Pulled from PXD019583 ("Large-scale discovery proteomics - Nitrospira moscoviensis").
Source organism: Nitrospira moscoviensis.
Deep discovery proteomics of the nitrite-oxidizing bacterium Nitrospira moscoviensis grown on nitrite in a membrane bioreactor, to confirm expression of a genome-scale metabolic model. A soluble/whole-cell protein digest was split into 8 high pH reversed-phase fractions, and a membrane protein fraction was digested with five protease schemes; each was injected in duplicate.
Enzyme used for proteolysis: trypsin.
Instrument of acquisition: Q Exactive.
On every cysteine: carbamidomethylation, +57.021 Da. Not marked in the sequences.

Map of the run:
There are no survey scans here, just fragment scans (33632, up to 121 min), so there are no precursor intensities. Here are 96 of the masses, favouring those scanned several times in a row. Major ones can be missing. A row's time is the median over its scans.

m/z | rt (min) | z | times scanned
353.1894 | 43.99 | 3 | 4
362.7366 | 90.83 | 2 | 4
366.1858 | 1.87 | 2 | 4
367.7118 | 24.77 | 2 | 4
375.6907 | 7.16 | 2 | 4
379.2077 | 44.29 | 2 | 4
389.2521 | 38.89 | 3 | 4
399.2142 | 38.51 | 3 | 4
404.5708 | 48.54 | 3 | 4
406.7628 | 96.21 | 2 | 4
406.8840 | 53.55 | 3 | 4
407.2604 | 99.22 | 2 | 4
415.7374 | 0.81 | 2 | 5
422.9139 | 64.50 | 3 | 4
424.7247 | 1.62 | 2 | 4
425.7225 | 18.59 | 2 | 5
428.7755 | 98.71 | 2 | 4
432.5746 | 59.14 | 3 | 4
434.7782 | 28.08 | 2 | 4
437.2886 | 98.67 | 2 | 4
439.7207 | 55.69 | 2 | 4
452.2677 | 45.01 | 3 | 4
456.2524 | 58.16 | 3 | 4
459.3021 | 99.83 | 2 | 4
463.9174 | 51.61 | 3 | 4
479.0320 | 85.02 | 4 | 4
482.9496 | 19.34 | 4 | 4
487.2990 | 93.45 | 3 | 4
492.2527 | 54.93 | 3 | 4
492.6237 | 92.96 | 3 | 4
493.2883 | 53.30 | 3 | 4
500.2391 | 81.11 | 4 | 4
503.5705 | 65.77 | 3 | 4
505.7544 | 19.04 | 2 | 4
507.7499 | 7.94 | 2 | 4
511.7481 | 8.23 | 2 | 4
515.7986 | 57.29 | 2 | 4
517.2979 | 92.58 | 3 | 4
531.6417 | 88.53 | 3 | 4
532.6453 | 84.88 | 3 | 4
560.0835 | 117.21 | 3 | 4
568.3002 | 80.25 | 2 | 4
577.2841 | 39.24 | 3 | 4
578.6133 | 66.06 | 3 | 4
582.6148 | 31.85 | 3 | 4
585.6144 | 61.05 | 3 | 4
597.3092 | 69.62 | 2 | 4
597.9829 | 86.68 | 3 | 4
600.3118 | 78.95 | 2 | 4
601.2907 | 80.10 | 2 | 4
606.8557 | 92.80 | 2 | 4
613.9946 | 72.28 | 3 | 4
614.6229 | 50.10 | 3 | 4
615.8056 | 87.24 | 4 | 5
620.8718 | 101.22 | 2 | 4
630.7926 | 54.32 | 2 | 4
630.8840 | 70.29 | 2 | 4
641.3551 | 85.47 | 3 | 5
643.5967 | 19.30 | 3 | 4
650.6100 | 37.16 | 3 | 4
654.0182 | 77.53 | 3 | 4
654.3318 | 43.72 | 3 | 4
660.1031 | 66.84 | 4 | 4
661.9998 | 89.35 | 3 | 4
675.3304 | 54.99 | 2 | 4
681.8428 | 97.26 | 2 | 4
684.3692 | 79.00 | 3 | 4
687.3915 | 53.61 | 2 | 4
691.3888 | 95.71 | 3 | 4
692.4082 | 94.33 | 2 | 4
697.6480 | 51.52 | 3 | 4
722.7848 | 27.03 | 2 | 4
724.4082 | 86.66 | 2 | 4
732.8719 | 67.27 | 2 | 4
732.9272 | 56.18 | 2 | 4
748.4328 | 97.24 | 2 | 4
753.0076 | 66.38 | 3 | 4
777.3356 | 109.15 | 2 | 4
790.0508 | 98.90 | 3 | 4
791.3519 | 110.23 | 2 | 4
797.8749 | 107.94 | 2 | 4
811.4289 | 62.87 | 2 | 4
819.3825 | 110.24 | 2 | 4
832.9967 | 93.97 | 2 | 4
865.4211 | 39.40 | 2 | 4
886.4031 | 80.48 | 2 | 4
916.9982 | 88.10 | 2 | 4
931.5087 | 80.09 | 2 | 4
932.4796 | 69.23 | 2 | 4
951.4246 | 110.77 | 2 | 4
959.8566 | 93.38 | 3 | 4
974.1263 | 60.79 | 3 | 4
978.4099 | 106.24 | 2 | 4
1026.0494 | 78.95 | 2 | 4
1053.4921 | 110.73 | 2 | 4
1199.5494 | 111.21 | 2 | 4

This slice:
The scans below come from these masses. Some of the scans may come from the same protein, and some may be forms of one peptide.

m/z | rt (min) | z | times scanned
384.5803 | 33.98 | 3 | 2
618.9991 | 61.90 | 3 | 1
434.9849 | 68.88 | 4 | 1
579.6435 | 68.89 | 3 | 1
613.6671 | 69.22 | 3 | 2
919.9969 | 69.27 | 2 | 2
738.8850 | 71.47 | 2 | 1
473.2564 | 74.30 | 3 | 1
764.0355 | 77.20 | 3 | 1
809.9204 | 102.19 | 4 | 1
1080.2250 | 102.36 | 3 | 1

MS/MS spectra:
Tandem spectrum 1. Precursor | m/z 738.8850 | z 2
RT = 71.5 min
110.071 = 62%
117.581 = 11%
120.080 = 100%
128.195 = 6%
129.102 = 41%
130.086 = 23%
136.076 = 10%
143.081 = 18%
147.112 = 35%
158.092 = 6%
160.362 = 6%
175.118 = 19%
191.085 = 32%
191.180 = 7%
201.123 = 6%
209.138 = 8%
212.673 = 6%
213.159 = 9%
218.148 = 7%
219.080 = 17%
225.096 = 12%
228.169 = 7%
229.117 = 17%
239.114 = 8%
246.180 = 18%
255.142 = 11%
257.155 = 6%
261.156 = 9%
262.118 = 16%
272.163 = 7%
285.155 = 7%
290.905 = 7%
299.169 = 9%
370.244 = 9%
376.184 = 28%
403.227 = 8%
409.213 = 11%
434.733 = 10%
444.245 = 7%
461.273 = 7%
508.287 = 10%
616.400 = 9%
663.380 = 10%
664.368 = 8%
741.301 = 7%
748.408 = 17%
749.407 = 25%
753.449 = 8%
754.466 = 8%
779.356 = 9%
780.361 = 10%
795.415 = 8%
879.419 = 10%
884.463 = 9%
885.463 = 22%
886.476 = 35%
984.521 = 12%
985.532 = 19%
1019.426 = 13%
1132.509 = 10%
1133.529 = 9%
Peptide call: SMFNMIHSALVVK 99%
From: Nucleotidyltransferase family protein (NITMOv2_3330, A0A0K2GFJ0)
Annotation:
mz,ion
110.071,H immonium
120.080,F immonium
129.102,y1-18
130.086,y1-17
147.112,y1
191.085,a2
219.080,b2
228.169,y2-18
246.180,y2
616.400,y6
753.449,y7
1019.426,b9
1132.509,b10

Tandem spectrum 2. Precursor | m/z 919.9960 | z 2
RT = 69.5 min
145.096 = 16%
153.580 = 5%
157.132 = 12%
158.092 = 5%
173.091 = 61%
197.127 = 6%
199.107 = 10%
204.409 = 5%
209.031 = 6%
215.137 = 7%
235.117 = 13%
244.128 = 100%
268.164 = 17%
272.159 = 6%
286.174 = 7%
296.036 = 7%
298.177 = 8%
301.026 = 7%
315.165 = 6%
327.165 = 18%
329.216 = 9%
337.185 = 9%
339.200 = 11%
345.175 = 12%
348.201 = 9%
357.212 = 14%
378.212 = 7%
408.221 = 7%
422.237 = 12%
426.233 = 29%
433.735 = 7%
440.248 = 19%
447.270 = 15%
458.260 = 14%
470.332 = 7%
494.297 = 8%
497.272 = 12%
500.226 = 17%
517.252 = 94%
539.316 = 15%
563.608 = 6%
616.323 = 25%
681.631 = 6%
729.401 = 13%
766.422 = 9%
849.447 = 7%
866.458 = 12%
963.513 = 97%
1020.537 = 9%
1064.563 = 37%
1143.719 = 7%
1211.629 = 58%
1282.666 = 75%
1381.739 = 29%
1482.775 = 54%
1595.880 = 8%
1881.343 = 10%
Peptide call: TAAITVAFTPHLVPMNR 99%
From: N-acetyl-gamma-glutamyl-phosphate reductase (argC, A0A0K2GB54)
Annotation:
mz,ion
145.096,a2
158.092,y1-17
173.091,b2
197.127,VP internal
199.107,TP internal
215.137,IT internal
235.117,PH internal
244.128,b3
268.164,AIT-18 internal
272.159,TVA internal
286.174,AIT internal
329.216,a4
339.200,b4-18
348.201,PHL internal
357.212,b4
440.248,b5-18
447.270,PHLV internal
458.260,b5
500.226,y4-17
517.252,y4
539.316,b6-18
616.323,y5
729.401,y6
866.458,y7
963.513,y8
1064.563,y9
1211.629,y10
1282.666,y11
1381.739,y12
1482.775,y13
1595.880,y14

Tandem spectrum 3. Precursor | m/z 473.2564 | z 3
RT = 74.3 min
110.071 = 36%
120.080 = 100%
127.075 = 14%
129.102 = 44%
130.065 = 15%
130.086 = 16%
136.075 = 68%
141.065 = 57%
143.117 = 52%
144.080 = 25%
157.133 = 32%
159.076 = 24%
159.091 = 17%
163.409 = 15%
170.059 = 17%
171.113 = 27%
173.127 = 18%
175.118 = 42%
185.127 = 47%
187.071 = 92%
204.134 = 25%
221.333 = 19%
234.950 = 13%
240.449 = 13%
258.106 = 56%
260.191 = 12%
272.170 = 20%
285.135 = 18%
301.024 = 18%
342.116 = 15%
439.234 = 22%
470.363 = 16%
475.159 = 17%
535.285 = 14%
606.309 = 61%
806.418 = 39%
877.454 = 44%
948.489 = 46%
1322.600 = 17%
Peptide call: ADAVLAASIFHFR 99%
From: Imidazole glycerol phosphate synthase subunit HisF (hisF, A0A0K2G8I8)
Annotation:
mz,ion
110.071,H immonium
120.080,F immonium
143.117,AV-28 internal
157.133,LA-28 internal
159.076,a2
171.113,AV internal
175.118,y1
185.127,LA internal
187.071,b2
258.106,b3
439.234,y7^2
606.309,y4
806.418,y6
877.454,y7
948.489,y8

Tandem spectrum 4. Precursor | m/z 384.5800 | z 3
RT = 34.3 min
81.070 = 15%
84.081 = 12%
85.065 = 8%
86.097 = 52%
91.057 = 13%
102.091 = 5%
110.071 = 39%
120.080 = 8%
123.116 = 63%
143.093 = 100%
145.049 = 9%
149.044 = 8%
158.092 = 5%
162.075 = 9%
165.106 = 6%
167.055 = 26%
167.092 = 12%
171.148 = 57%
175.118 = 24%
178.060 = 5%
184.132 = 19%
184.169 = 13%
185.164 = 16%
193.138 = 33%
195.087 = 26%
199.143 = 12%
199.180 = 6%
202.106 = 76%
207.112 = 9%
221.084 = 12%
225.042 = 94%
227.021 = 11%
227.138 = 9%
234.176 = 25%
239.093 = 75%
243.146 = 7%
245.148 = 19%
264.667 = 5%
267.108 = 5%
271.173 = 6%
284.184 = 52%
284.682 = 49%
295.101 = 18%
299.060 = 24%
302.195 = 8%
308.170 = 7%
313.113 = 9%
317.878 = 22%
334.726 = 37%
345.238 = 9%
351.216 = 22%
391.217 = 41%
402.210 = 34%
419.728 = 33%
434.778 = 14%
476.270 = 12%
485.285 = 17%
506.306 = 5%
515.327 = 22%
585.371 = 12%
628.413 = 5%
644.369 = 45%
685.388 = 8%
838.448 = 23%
Peptide call: not identified

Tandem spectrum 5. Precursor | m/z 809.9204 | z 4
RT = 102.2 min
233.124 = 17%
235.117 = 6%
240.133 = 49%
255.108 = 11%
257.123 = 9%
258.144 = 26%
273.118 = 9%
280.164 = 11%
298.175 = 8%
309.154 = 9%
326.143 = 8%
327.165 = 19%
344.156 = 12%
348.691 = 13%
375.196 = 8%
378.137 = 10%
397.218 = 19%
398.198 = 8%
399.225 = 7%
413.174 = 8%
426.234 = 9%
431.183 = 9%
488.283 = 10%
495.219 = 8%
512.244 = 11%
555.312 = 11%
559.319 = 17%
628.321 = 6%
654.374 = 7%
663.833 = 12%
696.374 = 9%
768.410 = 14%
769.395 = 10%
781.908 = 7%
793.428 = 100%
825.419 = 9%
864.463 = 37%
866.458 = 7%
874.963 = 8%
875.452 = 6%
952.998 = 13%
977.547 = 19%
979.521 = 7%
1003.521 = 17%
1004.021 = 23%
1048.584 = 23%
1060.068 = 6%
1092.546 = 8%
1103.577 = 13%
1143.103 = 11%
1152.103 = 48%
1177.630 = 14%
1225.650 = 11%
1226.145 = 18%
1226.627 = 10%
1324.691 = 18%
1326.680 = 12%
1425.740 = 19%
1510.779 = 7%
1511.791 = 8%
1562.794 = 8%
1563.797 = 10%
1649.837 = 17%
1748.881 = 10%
Peptide call: SAGQSVASVFPSLTGVVSHTFEALAPHALAER 99%
From: N-acetyl-gamma-glutamyl-phosphate reductase (argC, A0A0K2GB54)
Annotation:
mz,ion
235.117,PH internal
240.133,SVA-18 internal
255.108,GQS-18 internal
257.123,AGQ internal
258.144,SVA internal
273.118,GQS internal
280.164,y5^2
298.175,PSL internal
326.143,b4-18
344.156,b4
348.691,y6^2
375.196,y3
397.218,y7^2
399.225,PSLT internal
413.174,b5-18
431.183,b5
488.283,y4
512.244,b6-18
555.312,PSLTGV internal
559.319,y5
696.374,y6
768.410,y22^3
781.908,y14^2
793.428,y7
825.419,y15^2
864.463,y8
874.963,y16^2
952.998,y18^2
977.547,y9
1003.521,y19^2
1004.021,y19^2 iso1
1048.584,y10
1060.068,y20^2
1103.577,y21^2
1143.103,y22-18^2
1152.103,y22^2
1177.630,y11
1225.650,y23^2
1226.145,y23^2 iso1
1324.691,y12
1425.740,y13
1562.794,y14
1563.797,y14 iso1
1649.837,y15
1748.881,y16

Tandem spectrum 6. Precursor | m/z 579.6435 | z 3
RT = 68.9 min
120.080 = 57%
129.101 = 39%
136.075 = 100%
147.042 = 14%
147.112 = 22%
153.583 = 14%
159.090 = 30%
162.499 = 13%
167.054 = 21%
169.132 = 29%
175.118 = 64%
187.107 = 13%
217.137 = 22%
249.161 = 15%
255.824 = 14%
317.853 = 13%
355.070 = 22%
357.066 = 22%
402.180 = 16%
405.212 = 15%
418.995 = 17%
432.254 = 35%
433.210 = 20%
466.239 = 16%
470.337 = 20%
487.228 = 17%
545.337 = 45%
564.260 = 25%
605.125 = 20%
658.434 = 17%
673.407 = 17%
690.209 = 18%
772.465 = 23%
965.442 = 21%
Peptide call: IYHWIDHNILSLGR 90%
From: Folate/biopterin family MFS transporter (NITMOv2_0030, A0A0K2G6K1)
Annotation:
mz,ion
136.075,Y immonium
159.090,W immonium
175.118,y1
249.161,a2
432.254,y4
545.337,y5
772.465,y7

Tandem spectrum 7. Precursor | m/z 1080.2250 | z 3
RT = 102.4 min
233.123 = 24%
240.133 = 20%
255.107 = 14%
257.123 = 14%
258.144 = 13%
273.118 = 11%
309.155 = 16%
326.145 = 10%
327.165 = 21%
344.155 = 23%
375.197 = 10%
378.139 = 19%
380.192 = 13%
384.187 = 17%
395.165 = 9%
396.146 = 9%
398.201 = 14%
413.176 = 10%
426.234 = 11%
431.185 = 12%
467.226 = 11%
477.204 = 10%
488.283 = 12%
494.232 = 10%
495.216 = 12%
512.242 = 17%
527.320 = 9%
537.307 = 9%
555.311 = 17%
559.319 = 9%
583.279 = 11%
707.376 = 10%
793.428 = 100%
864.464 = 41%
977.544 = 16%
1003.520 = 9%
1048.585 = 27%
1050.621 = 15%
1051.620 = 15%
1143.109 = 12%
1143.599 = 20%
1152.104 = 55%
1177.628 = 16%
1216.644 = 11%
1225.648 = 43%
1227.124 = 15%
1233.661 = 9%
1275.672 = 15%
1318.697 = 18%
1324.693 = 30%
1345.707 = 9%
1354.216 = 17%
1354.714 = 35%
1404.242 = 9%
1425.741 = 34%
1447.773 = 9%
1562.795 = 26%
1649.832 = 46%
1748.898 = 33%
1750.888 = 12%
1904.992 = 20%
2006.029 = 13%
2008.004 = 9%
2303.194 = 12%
Peptide call: SAGQSVASVFPSLTGVVSHTFEALAPHALAER via the M+2 peak 99%
From: N-acetyl-gamma-glutamyl-phosphate reductase (argC, A0A0K2GB54)
Annotation:
mz,ion
240.133,SVA-18 internal
255.107,GQS-18 internal
257.123,AGQ internal
258.144,SVA internal
273.118,GQS internal
326.145,b4-18
344.155,b4
375.197,y3
413.176,b5-18
431.185,b5
488.283,y4
512.242,b6-18
555.311,PSLTGV internal
559.319,y5
583.279,b7-18
793.428,y7
864.464,y8
977.544,y9
1003.520,y19^2
1048.585,y10
1143.109,y22-18^2
1143.599,y22-17^2
1152.104,y22^2
1177.628,y11
1216.644,y23-18^2
1225.648,y23^2
1318.697,y25^2
1324.693,y12
1345.707,y26-17^2
1354.216,y26^2
1354.714,y26^2 iso1
1425.741,y13
1562.795,y14
1649.832,y15
1748.898,y16
1904.992,y18
2006.029,y19
2303.194,y22

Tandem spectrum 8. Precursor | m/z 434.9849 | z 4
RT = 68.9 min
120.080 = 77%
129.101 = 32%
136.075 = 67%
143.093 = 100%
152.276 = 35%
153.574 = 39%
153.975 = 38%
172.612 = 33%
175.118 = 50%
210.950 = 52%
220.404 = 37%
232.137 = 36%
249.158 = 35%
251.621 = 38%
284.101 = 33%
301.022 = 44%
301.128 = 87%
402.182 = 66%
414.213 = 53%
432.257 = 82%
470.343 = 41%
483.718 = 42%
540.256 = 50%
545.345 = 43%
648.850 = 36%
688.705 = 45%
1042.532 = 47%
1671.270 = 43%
The same neutral mass as scan 6, in a different charge state and at about the same time. The peaks in common include scan 6's y1, y4 and y5.
Peptide call: IYHWIDHNILSLGR 90%
From: Folate/biopterin family MFS transporter (NITMOv2_0030, A0A0K2G6K1)
Annotation:
mz,ion
136.075,Y immonium
175.118,y1
232.137,y2
249.158,a2
414.213,b3
432.257,y4
540.256,b8^2
545.345,y5

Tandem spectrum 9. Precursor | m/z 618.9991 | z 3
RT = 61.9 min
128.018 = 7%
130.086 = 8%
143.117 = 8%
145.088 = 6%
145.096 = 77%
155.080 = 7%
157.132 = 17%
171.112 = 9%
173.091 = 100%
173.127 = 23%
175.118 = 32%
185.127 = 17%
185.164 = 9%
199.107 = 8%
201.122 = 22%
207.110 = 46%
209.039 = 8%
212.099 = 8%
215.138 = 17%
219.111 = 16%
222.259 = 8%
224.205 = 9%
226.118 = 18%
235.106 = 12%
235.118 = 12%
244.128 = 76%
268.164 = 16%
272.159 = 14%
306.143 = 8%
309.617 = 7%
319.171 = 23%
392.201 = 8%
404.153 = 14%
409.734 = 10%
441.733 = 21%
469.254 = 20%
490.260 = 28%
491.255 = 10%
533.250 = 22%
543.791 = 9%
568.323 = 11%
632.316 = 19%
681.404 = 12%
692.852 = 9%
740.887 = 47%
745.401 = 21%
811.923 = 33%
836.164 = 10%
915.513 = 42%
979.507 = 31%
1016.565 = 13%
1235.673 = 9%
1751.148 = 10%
Compared with scan 2, this peptide measures about 16.00 Da heavier. Recurring here: scan 2's b2 and b3. Shifted by that mass: scan 2's y4 to 533.250, y5 to 632.316, y6 to 745.401, y8 to 979.507.
Peptide call: TAAITVAFTPHLVPM[Oxidation]NR 99%
From: N-acetyl-gamma-glutamyl-phosphate reductase (argC, A0A0K2GB54)
Annotation:
mz,ion
143.117,VA-28 internal
145.096,a2
155.080,b2-18
157.132,AI-28 internal
171.112,VA internal
173.091,b2
173.127,TV-28 internal
175.118,y1
185.127,AI internal
199.107,TP internal
201.122,TV internal
215.138,IT internal
219.111,AF internal
226.118,b3-18
235.118,PH internal
244.128,b3
272.159,TVA internal
409.734,y7-64^2
441.733,y7^2
490.260,y8^2
533.250,y4
632.316,y5
681.404,y6-64
740.887,y13-18^2
745.401,y6
915.513,y8-64
979.507,y8
1016.565,y9-64

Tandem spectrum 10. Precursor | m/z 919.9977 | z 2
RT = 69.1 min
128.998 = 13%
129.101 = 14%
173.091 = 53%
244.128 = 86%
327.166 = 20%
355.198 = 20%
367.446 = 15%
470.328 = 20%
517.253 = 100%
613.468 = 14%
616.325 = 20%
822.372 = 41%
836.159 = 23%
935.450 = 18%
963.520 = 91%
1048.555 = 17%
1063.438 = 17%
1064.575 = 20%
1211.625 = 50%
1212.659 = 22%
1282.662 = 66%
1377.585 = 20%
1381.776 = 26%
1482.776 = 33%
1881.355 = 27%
The same precursor as scan 2 and at about the same time. Shared peaks include that scan's b3, y4, y5, y8, y9, y10, y11 and y13.
Peptide call: TAAITVAFTPHLVPMNR 99%
From: N-acetyl-gamma-glutamyl-phosphate reductase (argC, A0A0K2GB54)
Annotation:
mz,ion
173.091,b2
244.128,b3
517.253,y4
616.325,y5
963.520,y8
1064.575,y9
1211.625,y10
1282.662,y11
1482.776,y13

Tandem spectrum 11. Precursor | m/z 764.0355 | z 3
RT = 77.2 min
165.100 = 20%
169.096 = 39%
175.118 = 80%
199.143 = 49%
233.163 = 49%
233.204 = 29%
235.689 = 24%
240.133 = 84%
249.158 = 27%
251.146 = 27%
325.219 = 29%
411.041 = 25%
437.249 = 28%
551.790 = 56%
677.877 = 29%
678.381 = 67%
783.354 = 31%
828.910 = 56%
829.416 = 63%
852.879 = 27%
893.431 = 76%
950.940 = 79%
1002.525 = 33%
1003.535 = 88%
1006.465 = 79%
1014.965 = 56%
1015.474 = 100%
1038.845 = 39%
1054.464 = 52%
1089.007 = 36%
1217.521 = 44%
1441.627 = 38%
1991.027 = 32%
Peptide call: LFQDEYYIDRDMVQQAVR via the M+1 peak 90%
From: Nucleotidyltransferase family protein (NITMOv2_3330, A0A0K2GFJ0)
Annotation:
mz,ion
175.118,y1
233.163,a2
551.790,y9^2
828.910,y13^2
829.416,y13^2 iso1
893.431,y14^2
950.940,y15^2
1006.465,y16-17^2
1014.965,y16^2
1015.474,y16^2 iso1
1441.627,b11-17

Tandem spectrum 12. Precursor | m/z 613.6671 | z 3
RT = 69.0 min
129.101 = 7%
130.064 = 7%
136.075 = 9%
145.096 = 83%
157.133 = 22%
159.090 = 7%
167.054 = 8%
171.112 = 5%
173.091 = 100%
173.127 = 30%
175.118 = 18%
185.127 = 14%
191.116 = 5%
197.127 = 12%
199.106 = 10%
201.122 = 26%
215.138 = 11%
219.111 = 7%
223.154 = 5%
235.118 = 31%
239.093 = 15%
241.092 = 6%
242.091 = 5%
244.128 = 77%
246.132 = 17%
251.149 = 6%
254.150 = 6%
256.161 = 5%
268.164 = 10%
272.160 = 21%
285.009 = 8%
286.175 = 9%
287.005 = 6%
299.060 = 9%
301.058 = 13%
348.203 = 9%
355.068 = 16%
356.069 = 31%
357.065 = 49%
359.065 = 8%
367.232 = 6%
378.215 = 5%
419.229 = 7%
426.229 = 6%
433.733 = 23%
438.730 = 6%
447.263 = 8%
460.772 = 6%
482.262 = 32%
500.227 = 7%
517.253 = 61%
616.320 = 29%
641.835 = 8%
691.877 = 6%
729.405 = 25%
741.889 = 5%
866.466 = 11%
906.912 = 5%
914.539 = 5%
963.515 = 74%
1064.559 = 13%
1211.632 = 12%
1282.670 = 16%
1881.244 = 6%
The same neutral mass as scan 10, at another charge and at about the same time. Shared peaks include scan 10's b2, b3, y4, y5, y8, y9, y10 and y11.
Peptide call: TAAITVAFTPHLVPMNR 99%
From: N-acetyl-gamma-glutamyl-phosphate reductase (argC, A0A0K2GB54)
Annotation:
mz,ion
145.096,a2
157.133,AI-28 internal
171.112,VA internal
173.091,b2
173.127,TV-28 internal
175.118,y1
185.127,AI internal
191.116,AF-28 internal
197.127,VP internal
199.106,TP internal
201.122,TV internal
215.138,IT internal
219.111,AF internal
223.154,HL-28 internal
235.118,PH internal
244.128,b3
251.149,HL internal
254.150,TVA-18 internal
268.164,AIT-18 internal
272.160,TVA internal
286.175,AIT internal
348.203,PHL internal
419.229,TVAF internal
433.733,y7^2
482.262,y8^2
500.227,y4-17
517.253,y4
616.320,y5
641.835,y11^2
729.405,y6
741.889,y13^2
866.466,y7
963.515,y8
1064.559,y9
1211.632,y10
1282.670,y11

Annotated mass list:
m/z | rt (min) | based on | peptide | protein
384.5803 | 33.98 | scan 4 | unknown | -
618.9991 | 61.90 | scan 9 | TAAITVAFTPHLVPM[Oxidation]NR | argC
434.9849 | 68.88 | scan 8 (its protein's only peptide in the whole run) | IYHWIDHNILSLGR | Folate/biopterin family MFS transporter (A0A0K2G6K1) (rests on one peptide)
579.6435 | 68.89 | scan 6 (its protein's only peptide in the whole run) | IYHWIDHNILSLGR | Folate/biopterin family MFS transporter (A0A0K2G6K1) (rests on one peptide)
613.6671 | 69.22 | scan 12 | TAAITVAFTPHLVPMNR | argC
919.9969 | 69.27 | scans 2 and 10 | TAAITVAFTPHLVPMNR | argC
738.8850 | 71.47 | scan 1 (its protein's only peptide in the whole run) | SMFNMIHSALVVK | Nucleotidyltransferase family protein (A0A0K2GFJ0) (rests on one peptide)
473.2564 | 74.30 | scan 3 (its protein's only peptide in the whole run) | ADAVLAASIFHFR | hisF (rests on one peptide)
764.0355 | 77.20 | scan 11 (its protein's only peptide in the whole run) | LFQDEYYIDRDMVQQAVR via the M+1 peak | Nucleotidyltransferase family protein (A0A0K2GFJ0) (rests on one peptide)
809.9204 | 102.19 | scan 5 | SAGQSVASVFPSLTGVVSHTFEALAPHALAER | argC
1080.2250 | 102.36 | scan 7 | SAGQSVASVFPSLTGVVSHTFEALAPHALAER via the M+2 peak | argC

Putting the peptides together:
- Scans 1 and 11: 2 peptides of Nucleotidyltransferase family protein (NITMOv2_3330, A0A0K2GFJ0). These scans cover residues 59-76 and 79-91 of its 181 residues.
- Scans 2, 5, 7, 9, 10 and 12: 2 peptides of N-acetyl-gamma-glutamyl-phosphate reductase (argC, A0A0K2GB54). These scans cover residues 39-70 and 228-244 of its 349 residues.